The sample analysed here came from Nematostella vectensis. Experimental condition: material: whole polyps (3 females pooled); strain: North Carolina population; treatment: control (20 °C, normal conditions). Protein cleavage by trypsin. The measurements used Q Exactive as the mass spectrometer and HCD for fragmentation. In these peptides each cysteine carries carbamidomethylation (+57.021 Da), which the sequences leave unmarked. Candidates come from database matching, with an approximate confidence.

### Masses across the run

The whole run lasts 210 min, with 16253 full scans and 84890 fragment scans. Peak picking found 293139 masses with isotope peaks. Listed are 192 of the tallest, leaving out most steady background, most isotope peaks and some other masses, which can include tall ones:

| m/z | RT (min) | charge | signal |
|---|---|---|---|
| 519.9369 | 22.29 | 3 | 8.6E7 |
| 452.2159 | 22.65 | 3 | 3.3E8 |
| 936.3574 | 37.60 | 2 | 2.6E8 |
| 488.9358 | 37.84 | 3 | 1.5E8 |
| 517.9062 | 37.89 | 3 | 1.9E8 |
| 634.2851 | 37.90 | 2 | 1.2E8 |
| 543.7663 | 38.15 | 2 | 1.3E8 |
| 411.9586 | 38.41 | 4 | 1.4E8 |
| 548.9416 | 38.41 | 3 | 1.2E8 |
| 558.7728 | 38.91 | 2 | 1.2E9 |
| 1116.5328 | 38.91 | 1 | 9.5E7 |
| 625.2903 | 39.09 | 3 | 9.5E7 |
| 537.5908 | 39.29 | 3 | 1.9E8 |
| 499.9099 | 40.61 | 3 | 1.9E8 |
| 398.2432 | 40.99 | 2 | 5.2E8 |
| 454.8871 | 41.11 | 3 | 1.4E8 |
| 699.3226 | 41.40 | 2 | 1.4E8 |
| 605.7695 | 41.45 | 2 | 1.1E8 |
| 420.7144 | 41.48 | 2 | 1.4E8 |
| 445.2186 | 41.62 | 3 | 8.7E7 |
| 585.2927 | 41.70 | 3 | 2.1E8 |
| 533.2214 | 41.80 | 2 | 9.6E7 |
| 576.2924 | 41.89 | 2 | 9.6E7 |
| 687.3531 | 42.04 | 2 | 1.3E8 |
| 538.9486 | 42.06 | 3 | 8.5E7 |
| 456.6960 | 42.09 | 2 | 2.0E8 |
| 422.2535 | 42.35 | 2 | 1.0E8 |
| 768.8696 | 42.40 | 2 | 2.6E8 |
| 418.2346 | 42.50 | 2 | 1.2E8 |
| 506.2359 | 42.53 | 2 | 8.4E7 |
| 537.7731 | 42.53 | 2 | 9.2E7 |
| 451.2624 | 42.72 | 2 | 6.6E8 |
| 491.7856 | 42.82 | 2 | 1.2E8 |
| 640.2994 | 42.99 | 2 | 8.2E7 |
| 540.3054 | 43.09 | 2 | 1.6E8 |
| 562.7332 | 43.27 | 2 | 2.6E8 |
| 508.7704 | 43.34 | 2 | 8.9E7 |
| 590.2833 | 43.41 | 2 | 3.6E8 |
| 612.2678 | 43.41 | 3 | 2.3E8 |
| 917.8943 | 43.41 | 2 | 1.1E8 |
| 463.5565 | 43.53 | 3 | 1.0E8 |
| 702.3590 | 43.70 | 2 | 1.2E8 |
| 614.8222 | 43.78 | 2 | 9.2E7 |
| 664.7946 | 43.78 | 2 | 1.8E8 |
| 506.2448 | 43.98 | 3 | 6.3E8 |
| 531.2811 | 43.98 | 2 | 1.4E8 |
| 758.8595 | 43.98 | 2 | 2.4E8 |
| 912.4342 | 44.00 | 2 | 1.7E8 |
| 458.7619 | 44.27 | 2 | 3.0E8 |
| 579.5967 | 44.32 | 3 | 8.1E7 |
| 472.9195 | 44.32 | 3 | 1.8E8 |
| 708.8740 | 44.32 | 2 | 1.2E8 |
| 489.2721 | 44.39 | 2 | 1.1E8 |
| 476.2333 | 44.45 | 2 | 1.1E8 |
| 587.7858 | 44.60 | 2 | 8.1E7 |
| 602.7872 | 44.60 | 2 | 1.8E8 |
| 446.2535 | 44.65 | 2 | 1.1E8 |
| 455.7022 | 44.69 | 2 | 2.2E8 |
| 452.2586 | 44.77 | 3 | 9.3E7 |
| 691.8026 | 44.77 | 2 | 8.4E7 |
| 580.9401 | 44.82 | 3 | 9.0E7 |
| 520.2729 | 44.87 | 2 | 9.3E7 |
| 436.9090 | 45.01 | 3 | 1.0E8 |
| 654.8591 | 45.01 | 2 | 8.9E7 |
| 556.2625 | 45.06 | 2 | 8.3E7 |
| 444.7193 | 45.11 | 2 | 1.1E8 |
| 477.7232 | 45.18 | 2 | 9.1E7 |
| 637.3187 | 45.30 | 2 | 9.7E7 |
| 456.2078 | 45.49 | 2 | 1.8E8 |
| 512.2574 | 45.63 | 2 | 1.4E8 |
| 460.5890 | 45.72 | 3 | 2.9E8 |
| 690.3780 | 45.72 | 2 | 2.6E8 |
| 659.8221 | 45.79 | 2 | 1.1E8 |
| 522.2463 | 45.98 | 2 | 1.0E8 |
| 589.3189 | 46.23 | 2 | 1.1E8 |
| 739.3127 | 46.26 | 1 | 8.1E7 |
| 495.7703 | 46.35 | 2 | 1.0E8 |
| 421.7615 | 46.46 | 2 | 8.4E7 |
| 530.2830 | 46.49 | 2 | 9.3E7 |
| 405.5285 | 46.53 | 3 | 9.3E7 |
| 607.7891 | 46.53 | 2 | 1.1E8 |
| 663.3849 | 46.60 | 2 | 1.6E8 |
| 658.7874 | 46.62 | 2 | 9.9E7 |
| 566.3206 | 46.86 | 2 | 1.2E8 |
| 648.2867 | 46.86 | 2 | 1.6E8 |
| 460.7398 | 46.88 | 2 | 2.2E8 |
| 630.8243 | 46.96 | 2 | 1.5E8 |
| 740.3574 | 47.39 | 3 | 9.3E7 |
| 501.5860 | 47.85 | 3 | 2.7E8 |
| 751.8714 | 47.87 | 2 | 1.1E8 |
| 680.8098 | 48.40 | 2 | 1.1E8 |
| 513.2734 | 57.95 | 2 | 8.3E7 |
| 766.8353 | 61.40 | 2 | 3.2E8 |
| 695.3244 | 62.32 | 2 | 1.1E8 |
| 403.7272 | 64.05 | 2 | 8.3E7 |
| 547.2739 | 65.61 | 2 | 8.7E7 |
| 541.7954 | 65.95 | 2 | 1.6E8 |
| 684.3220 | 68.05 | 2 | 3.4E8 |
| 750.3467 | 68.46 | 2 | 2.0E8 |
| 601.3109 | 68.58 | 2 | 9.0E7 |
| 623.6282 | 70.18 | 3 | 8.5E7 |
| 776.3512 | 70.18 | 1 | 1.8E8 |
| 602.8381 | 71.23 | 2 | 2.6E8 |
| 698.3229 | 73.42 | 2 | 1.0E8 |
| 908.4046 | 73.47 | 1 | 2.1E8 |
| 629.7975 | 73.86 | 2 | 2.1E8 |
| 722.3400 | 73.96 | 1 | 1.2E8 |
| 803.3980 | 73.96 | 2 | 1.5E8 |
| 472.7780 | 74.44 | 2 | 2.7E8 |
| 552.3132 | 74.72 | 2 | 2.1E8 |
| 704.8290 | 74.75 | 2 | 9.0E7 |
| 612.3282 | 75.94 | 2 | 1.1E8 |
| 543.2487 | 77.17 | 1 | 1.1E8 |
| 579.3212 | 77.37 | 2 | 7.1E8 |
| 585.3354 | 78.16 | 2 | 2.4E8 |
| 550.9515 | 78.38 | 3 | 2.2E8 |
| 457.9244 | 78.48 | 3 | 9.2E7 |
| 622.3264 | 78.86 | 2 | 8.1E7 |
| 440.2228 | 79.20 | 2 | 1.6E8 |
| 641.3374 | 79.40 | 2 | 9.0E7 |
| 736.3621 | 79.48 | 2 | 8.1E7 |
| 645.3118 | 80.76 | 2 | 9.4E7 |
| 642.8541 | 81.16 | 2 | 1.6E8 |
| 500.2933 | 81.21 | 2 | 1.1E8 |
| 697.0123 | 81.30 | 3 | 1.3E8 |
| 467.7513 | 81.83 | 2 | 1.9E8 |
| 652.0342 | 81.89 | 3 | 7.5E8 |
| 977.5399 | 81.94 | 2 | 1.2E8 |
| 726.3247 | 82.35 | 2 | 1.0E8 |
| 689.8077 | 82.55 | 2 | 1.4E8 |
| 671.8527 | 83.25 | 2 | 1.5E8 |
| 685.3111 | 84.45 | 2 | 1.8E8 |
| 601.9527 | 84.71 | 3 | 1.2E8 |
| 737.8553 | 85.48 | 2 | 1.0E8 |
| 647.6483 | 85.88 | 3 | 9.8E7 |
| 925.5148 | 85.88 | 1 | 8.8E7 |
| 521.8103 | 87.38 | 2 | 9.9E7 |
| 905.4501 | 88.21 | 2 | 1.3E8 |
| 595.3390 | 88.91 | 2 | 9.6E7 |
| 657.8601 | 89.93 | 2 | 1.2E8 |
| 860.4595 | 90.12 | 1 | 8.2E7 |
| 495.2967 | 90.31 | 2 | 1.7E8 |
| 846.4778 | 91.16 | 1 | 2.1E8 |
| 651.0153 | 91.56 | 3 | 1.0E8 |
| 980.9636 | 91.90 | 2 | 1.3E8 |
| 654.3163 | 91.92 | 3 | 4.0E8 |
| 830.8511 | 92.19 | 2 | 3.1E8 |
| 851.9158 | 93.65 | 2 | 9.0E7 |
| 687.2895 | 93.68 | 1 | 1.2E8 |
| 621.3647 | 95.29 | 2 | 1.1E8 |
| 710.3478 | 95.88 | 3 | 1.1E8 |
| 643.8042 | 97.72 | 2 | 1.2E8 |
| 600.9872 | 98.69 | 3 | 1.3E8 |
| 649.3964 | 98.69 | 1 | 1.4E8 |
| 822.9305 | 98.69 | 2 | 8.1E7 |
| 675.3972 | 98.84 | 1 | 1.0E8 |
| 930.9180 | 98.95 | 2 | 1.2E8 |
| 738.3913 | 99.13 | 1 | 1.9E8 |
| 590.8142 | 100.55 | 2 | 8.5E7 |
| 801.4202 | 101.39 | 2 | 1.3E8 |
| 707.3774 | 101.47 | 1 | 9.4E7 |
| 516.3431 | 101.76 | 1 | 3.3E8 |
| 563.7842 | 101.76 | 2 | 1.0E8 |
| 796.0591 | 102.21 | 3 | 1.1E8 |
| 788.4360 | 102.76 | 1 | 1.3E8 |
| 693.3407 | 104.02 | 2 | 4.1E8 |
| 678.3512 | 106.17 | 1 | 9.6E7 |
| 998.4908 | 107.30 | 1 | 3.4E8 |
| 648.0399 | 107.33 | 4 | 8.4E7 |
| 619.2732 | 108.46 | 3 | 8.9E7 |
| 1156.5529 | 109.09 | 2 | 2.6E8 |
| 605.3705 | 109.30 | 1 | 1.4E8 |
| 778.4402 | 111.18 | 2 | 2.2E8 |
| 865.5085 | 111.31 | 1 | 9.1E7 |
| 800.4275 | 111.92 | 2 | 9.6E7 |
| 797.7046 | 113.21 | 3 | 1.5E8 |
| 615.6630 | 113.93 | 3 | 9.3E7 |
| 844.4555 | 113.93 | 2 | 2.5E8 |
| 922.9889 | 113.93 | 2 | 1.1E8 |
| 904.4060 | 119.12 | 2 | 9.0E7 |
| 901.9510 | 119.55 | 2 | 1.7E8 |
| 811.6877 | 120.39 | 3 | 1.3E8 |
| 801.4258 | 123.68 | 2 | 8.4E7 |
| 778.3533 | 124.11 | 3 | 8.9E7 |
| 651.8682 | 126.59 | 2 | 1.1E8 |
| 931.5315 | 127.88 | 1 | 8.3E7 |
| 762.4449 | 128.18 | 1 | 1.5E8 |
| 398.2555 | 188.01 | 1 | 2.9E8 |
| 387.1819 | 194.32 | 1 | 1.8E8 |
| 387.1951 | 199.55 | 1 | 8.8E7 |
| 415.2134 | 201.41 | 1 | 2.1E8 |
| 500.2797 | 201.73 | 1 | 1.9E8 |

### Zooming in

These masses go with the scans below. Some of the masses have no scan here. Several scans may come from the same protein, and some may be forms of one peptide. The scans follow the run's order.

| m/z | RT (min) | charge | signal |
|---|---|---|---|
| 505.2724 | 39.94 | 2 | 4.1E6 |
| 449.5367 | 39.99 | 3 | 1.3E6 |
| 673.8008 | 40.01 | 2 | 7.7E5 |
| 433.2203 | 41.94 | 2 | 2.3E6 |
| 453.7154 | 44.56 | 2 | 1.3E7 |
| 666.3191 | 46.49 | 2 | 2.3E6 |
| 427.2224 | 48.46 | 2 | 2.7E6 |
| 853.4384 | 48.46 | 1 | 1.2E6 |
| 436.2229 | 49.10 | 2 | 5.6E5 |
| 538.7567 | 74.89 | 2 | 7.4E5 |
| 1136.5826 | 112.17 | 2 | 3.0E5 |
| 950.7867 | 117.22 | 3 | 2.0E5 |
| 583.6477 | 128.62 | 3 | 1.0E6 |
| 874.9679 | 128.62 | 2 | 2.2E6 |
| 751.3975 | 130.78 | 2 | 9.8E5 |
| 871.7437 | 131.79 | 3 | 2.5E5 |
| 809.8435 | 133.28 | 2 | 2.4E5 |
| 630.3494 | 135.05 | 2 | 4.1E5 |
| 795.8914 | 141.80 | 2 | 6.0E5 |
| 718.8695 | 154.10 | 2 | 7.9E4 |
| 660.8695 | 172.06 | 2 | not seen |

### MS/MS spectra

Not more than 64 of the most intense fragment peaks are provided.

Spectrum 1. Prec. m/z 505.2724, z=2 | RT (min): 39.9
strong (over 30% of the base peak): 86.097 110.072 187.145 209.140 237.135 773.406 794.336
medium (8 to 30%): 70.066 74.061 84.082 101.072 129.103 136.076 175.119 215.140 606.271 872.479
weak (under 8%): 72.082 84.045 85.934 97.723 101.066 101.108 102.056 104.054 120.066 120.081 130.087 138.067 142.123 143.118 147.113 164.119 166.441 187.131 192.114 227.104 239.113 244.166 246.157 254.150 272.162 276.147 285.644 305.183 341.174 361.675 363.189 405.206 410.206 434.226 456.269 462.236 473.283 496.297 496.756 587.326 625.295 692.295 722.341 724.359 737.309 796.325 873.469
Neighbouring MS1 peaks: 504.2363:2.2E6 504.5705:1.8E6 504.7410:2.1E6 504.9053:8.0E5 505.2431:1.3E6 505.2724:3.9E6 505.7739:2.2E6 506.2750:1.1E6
Assigned peaks:
y1 +R	175.12
y4 +QGI	473.28
y5 +N	587.33
y6 +W	773.41
y7 +V	872.48
b2 +HV	237.14
b6	722.34
b6(2+)	361.68
b3-H2O	405.21
a2	209.14
precursor-NH3(2+)	496.76
imm V	72.08
imm Q-NH3	84.05
imm L/I	86.10
imm Q	101.07
imm H	110.07
Ranked matches:
#1 HVWNQGIR, 98%

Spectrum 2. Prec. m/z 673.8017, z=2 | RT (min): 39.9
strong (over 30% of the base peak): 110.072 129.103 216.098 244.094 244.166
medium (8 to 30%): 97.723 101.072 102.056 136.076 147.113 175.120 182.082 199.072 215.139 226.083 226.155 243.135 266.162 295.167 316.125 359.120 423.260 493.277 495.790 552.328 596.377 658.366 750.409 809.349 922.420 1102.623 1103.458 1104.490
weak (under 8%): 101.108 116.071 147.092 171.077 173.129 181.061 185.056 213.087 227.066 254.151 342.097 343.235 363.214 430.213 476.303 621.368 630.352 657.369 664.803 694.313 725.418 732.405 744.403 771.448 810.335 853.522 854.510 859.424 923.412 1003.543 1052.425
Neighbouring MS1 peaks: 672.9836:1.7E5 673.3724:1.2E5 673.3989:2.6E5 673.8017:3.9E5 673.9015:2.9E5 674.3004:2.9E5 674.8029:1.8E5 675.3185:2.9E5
Assigned peaks:
y1 +Y	182.08
y2 +L	295.17
y3 +K	423.26
y5 +PH	657.37
y6 +S	744.40
y7 +D	859.42
y7(2+)	430.21
b2 +NE	244.09
b3 +D	359.12
b9	1052.43
b2-H2O	226.08
b2-NH3	227.07
b3-NH3	342.10
a2	216.10
precursor-H2O(2+)	664.80
int. PHK	363.21
imm K	101.11
imm E	102.06
imm H	110.07
imm Y	136.08
Ranked matches:
#1 NEDEDSPHKLY, 99%

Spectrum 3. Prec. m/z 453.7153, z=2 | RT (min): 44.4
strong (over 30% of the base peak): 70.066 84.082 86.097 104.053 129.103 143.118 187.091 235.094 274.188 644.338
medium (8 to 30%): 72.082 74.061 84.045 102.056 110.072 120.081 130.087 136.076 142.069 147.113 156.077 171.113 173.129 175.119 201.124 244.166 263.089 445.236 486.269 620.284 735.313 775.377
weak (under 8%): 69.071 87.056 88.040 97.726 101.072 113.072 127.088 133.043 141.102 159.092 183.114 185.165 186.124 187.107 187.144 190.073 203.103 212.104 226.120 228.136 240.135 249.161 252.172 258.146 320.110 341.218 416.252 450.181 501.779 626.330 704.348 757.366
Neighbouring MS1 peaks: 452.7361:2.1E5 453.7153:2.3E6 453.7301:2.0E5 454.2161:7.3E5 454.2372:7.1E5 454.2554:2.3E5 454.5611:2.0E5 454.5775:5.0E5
Assigned peaks:
y1 +R	175.12
y2 +V	274.19
y4 +PD	486.27
y6 +GT	644.34
y7 +M	775.38
b2 +MM	263.09
b3 +G	320.11
y6-H2O	626.33
y7-H2O	757.37
a2	235.09
imm P	70.07
imm V	72.08
imm T	74.06
imm D	88.04
imm M	104.05
Ranked matches:
#1 MMGTPDVR, 99%

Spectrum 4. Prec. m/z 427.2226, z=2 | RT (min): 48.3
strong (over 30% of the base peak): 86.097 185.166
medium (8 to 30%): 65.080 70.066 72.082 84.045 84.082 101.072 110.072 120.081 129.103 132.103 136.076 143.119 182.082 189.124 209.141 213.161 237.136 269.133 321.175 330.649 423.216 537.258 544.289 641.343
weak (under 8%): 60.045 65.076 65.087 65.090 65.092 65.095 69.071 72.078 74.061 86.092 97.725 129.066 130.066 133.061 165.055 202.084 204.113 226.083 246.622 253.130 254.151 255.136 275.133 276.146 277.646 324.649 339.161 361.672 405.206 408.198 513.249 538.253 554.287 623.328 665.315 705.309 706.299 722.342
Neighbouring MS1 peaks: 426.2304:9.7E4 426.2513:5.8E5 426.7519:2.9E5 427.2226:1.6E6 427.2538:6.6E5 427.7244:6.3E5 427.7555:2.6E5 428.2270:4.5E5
Relative to scan 1, this peptide measures about 156.10 Da lighter. Shared peaks include that scan's b2, b6 and b6(2+).
Assigned peaks:
y1 +I	132.10
y2 +G	189.12
b2 +HV	237.14
b3 +W	423.22
b4 +N	537.26
b4(2+)	269.13
b5 +Q	665.32
b6 +G	722.34
b6(2+)	361.67
b3-H2O	405.21
b5-NH3(2+)	324.65
b6-NH3	705.31
a2	209.14
imm V	72.08
imm Q-NH3	84.05
imm L/I	86.10
imm Q	101.07
imm H	110.07
Ranked matches:
#1 HVWNQGI, 90%

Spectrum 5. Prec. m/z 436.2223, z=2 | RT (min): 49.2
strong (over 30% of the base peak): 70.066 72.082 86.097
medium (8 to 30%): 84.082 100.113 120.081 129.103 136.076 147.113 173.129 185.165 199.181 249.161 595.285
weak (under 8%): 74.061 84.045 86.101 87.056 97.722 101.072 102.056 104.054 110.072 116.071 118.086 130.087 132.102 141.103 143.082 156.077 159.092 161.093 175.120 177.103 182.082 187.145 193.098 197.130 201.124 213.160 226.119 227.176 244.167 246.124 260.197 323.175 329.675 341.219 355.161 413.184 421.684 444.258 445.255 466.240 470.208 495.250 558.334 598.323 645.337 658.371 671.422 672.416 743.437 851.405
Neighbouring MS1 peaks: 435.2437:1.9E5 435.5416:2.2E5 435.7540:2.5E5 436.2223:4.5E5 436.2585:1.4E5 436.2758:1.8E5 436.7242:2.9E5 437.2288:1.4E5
Assigned peaks:
y1 +R	175.12
y4 +FGS	466.24
y5 +E	595.29
a2	249.16
imm E-H2O	84.05
imm L/I	86.10
imm E	102.06
imm F	120.08
imm Y	136.08
Ranked matches:
#1 LYEFGSR, 85%

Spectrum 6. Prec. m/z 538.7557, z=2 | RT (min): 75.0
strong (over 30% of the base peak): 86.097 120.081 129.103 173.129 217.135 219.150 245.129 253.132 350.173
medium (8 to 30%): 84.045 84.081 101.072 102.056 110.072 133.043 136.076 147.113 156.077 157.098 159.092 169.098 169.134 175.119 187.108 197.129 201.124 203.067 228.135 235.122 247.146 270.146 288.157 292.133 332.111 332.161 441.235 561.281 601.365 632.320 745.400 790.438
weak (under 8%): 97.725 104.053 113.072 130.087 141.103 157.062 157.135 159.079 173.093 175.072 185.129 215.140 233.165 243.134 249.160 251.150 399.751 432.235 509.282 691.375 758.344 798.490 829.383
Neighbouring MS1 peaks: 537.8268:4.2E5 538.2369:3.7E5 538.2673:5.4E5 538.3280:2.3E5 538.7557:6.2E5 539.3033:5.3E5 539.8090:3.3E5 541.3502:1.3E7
Assigned peaks:
y1 +R	175.12
y3 +AW	432.24
y4 +E	561.28
y5 +A	632.32
y6 +L	745.40
b2 +SD	203.07
b3 +E	332.11
a2	175.07
imm E-H2O	84.05
imm L/I	86.10
imm E	102.06
imm W	159.09
Ranked matches:
#1 SDELAEAWR, 99%

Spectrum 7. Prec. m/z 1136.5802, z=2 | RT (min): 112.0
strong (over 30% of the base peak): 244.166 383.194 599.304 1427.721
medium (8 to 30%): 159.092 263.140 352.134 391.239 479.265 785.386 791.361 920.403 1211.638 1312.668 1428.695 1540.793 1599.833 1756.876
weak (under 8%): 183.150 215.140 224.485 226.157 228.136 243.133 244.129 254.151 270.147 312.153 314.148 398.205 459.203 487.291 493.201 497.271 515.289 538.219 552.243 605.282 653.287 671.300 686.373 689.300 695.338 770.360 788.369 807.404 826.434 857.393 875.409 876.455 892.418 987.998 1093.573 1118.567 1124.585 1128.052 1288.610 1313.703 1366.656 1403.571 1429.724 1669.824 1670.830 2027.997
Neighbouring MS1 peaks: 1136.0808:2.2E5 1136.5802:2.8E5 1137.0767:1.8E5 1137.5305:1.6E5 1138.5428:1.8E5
Assigned peaks:
y2 +PK	244.17
y3 +F	391.24
y9	1124.59
y10 +S	1211.64
y11 +T	1312.67
y12 +D	1427.72
y13 +I	1540.79
y14 +E	1669.82
y15 +S	1756.88
b3 +GLG	228.14
b6 +STV	515.29
b19	2028.00
y2-H2O	226.16
y4-NH3	487.29
b5-H2O	398.21
b6-H2O	497.27
b9-H2O	826.43
b17-H2O(2+)	875.41
y14+i	1670.83
Ranked matches:
#1 GLGSTVSEIDTSTFEDKIFPK selected as M+1, 99%

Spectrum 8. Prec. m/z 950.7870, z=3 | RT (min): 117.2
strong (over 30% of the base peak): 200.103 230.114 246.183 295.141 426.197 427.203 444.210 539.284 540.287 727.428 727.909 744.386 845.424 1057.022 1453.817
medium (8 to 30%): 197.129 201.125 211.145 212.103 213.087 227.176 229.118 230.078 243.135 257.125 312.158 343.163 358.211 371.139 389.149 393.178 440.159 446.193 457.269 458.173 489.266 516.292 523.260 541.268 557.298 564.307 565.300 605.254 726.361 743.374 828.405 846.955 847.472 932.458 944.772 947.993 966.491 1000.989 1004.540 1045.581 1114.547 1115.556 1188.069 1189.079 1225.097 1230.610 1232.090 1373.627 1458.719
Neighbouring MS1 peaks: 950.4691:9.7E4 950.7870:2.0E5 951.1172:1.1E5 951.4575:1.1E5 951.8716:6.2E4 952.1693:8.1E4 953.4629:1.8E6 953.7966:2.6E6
Assigned peaks:
y2 +VK	246.18
y4 +QD	489.27
y8	966.49
y10 +TY	1230.61
y12 +DL	1458.72
y18(2+)	1057.02
y19(2+) +D	1114.55
y20(2+) +F	1188.07
b2 +QA	200.10
b3 +G	257.13
b4-NH3	371.14
b5-NH3	458.17
b13-H2O	1373.63
precursor-NH3(3+)	944.77
Ranked matches:
#1 QAGMSFDPVESELDLTYSDKFQDVK selected as M+1, 90%

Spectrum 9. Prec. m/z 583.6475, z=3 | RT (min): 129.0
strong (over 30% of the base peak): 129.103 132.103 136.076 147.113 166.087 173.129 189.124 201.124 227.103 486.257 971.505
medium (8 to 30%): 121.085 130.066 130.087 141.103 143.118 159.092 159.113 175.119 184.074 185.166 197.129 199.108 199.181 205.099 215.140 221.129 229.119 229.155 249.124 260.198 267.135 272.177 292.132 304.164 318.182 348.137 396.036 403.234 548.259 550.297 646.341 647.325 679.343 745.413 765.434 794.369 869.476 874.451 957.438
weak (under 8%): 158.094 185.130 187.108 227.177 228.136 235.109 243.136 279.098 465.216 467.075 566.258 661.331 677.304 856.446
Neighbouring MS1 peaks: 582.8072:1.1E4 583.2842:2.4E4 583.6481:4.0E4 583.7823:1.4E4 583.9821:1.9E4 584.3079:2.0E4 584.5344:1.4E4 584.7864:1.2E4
Assigned peaks:
y1 +K	147.11
y2 +L	260.20
y5 +EEQ	646.34
y6 +V	745.41
y7 +E	874.45
y8 +P	971.51
y8(2+)	486.26
b2 +TV	201.12
b5 +FSM	566.26
y1-H2O	129.10
y1-NH3	130.09
y7-H2O	856.45
b5-H2O	548.26
b6-H2O	647.33
a2	173.13
int. VFSM	465.22
Ranked matches:
#1 TVFSMVIPEVEEQLK, 99%

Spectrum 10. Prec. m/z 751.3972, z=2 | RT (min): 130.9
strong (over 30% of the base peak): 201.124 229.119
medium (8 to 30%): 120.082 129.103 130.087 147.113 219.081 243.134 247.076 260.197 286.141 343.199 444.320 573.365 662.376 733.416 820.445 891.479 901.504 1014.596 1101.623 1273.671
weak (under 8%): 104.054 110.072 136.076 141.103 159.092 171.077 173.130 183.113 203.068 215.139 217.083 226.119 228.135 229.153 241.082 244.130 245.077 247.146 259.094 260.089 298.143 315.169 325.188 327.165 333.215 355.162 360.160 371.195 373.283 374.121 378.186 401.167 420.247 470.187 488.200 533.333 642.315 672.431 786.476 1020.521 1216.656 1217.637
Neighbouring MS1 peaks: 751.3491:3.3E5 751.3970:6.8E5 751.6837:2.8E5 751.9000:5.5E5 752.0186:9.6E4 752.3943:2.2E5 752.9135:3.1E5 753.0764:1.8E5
Assigned peaks:
y7	901.50
y8 +L	1014.60
y9 +S	1101.62
y10 +D	1216.66
b3 +DGL	286.14
b4 +D	401.17
b5 +S	488.20
b5-H2O	470.19
Ranked matches:
#1 DGLDSLDEIQIKR, 80%
Looks chimeric with: DMLEQLEDEEEASAELSSVK, charge 3, m/z 751.35; its peaks: y1 147.11, b2 247.08, y3 333.22, b3 360.16, y4 420.25, y5 533.33, y6 662.38, y8 820.45, y9 891.48, y10 1020.52

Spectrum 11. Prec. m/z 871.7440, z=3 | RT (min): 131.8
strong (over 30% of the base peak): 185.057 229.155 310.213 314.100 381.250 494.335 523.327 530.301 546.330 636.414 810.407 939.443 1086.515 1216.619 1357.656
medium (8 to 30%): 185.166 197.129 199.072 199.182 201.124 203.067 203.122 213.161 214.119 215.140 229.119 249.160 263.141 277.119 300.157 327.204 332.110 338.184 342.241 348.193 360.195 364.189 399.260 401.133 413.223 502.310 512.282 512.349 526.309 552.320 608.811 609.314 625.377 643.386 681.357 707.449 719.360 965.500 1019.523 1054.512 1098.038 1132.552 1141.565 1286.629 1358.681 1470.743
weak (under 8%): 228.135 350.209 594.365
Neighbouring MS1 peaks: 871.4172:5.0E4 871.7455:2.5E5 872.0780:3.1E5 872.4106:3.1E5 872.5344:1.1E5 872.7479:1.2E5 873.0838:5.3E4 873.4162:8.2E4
Assigned peaks:
y2 +YR	338.18
y4 +TL	552.32
y5 +E	681.36
y6 +E	810.41
y7 +E	939.44
y8 +F	1086.52
y10 +SL	1286.63
y11 +A	1357.66
y12 +L	1470.74
y18(2+)	1054.51
y19(2+) +S	1098.04
y20(2+) +S	1141.57
b2 +DS	203.07
b3 +E	332.11
y20-H2O(2+)	1132.55
b2-H2O	185.06
b3-H2O	314.10
b4-H2O	401.13
int. ADL	300.16
int. SLF	348.19
Ranked matches:
#1 DSESSADLSNHLASLFEEETLYR, 99%

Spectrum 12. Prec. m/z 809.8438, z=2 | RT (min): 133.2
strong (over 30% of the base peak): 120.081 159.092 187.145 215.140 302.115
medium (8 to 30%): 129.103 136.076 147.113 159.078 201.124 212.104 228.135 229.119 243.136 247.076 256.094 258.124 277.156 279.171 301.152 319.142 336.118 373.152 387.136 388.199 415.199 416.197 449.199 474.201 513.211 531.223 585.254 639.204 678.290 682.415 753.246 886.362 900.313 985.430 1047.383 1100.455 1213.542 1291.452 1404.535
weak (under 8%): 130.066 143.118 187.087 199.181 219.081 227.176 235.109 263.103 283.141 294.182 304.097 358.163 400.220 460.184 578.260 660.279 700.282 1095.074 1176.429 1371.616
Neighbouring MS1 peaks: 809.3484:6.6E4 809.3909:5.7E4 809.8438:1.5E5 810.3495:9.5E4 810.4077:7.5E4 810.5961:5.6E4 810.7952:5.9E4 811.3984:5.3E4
Assigned peaks:
y2 +HY	319.14
y4 +CC	639.20
y5 +N	753.25
y6 +F	900.31
y7 +F	1047.38
y8 +E	1176.43
y9 +D	1291.45
y10 +L	1404.54
b2 +TL	215.14
a2	187.15
int. LDE	358.16
imm F	120.08
imm Y	136.08
Ranked matches:
#1 TLLDEFFNCCHY, 99%
Looks chimeric with: MDGTLDVWDCMFK, charge 2, m/z 809.34; its peaks: y1 147.11, b2 247.08, y2 294.18, b3 304.10, y4 585.25, y5 700.28, y6 886.36, y7 985.43, y8 1100.46, y9 1213.54, y11 1371.62

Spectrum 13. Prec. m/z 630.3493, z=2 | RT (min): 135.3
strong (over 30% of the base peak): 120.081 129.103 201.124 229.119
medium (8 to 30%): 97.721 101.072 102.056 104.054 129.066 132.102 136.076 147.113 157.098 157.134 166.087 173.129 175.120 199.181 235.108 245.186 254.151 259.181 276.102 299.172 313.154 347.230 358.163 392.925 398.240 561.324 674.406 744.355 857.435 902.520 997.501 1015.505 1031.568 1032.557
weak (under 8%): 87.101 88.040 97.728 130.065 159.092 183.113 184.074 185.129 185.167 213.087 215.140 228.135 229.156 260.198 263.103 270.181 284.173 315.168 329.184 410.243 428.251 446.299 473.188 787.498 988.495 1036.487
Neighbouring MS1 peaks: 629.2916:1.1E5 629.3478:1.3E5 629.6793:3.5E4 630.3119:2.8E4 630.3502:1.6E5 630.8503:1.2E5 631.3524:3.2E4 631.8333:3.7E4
Assigned peaks:
y1 +K	147.11
y2 +L	260.20
y3 +S	347.23
y4 +V	446.30
y5 +D	561.32
y6 +L	674.41
y7 +L	787.50
y8 +D	902.52
y9 +E	1031.57
b2 +DL	229.12
b3 +E	358.16
b4 +D	473.19
y1-H2O	129.10
a1	88.04
a2	201.12
imm E	102.06
Ranked matches:
#1 DLEDLLDVSLK, 90%

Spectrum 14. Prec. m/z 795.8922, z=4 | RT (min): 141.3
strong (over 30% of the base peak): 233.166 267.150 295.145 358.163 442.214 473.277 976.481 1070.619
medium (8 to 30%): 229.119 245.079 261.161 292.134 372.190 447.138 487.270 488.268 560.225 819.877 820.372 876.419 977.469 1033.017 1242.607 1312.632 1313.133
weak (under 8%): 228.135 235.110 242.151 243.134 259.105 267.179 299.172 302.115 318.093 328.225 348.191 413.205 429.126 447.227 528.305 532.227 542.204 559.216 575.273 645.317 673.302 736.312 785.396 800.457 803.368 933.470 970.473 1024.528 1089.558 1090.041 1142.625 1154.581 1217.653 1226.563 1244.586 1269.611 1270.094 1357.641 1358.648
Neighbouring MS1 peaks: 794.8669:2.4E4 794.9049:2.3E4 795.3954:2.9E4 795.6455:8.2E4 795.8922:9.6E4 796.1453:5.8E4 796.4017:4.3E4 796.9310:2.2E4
Assigned peaks:
y4	528.31
y6 +QE	785.40
y10	1242.61
y11 +D	1357.64
y14(2+) +GSH	819.88
y15(2+) +L	876.42
y17(2+) +SI	976.48
y18(2+) +L	1033.02
y19(2+) +L	1089.56
y23(2+)	1312.63
b2 +FF	295.15
b3 +F	442.21
a2	267.15
int. SDD	318.09
int. FIS	348.19
int. DEL	358.16
int. SDDE	447.14
y14(2+)+i	820.37
y23(2+)+i	1313.13
y11+i	1358.65
Ranked matches:
#1 FFFISDDELLSILGSHDPTCVQEHMIK selected as M+2, 90%

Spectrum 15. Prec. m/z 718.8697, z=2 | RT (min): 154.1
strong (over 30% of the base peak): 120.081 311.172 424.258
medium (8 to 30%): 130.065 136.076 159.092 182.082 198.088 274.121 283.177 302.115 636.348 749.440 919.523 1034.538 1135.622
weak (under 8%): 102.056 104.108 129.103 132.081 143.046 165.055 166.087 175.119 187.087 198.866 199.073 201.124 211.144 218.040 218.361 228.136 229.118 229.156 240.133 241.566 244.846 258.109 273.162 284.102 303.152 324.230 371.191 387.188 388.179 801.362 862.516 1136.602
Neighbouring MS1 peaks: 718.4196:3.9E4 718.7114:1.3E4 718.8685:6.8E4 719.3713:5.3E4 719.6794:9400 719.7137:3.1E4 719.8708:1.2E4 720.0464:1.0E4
Assigned peaks:
y1 +R	175.12
y5	636.35
y6 +L	749.44
y7 +L	862.52
y8 +G	919.52
y10 +TD	1135.62
b2 +DW	302.12
b7	801.36
b2-H2O	284.10
a2	274.12
int. TDGL	387.19
imm F	120.08
imm W	159.09
Ranked matches:
#1 DWTDGLLSNIFR, 99%

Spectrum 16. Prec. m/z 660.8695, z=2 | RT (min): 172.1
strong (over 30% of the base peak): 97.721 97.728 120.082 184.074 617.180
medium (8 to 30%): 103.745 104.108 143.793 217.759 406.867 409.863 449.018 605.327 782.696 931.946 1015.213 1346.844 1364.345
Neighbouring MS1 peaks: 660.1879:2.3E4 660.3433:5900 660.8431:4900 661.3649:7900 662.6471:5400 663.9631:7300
Assigned peaks: no assignments
Ranked matches: no reliable match

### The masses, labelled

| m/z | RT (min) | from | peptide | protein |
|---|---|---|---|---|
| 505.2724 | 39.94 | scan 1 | HVWNQGIR | Large ribosomal subunit protein eL31 (A7S786) |
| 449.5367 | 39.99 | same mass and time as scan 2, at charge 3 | NEDEDSPHKLY | Large ribosomal subunit protein eL31 (A7S786) |
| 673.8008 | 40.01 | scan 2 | NEDEDSPHKLY | Large ribosomal subunit protein eL31 (A7S786) |
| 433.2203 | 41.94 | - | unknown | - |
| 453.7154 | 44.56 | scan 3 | MMGTPDVR | Large ribosomal subunit protein eL31 (A7S786) |
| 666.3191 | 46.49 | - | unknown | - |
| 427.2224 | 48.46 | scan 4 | HVWNQGI | Large ribosomal subunit protein eL31 (A7S786) |
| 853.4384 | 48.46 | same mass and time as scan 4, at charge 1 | HVWNQGI | Large ribosomal subunit protein eL31 (A7S786) |
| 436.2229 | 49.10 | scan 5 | LYEFGSR | Glucose-6-phosphate 1-dehydrogenase (A7SRK6) |
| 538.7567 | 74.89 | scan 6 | SDELAEAWR | Glucose-6-phosphate 1-dehydrogenase (A7SRK6) |
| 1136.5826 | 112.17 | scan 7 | GLGSTVSEIDTSTFEDKIFPK selected as M+1 | Isochorismatase-like domain-containing protein (A7S2I8) |
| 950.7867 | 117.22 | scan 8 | QAGMSFDPVESELDLTYSDKFQDVK selected as M+1 | Glucose-6-phosphate 1-dehydrogenase (A7SRK6) |
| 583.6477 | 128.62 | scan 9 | TVFSMVIPEVEEQLK | Isochorismatase-like domain-containing protein (A7S2I8) |
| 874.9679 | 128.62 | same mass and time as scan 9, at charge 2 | TVFSMVIPEVEEQLK | Isochorismatase-like domain-containing protein (A7S2I8) |
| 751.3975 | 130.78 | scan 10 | DGLDSLDEIQIKR (uncertain) | Letm1 RBD domain-containing protein (A7RXP3), if the peptide is right |
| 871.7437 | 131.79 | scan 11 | DSESSADLSNHLASLFEEETLYR | Glucose-6-phosphate 1-dehydrogenase (A7SRK6) |
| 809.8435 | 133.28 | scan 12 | TLLDEFFNCCHY | Glucose-6-phosphate 1-dehydrogenase (A7SRK6) |
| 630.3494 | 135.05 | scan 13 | DLEDLLDVSLK | Letm1 RBD domain-containing protein (A7RXP3) |
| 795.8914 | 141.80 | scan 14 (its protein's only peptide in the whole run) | FFFISDDELLSILGSHDPTCVQEHMIK selected as M+2 | AAA+ ATPase domain-containing protein (A7SK91) (rests on one peptide) |
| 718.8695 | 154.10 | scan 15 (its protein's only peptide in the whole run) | DWTDGLLSNIFR | AAA+ ATPase domain-containing protein (A7SK91) (rests on one peptide) |
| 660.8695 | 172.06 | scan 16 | unknown | - |

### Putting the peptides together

- Scans 1, 2, 3 and 4: 4 peptides of Large ribosomal subunit protein eL31 (NEMVEDRAFT_v1g235042, A7S786). These scans cover residues 53-60, 68-75 and 90-100 of its 123 residues.
- Scans 5, 6, 8, 11 and 12: 5 peptides of Glucose-6-phosphate 1-dehydrogenase (NEMVEDRAFT_v1g246951, A7SRK6). These scans cover residues 29-40, 109-131, 341-365, 388-396 and 414-420 of its 452 residues.
- Scans 7 and 9: 2 peptides of Isochorismatase-like domain-containing protein (NEMVEDRAFT_v1g165649, A7S2I8). These scans cover residues 62-97 of its 198 residues.
- Scans 14 and 15: 2 peptides of AAA+ ATPase domain-containing protein (NEMVEDRAFT_v1g245829, A7SK91). These scans cover residues 1425-1451 and 2019-2030 of its 4309 residues.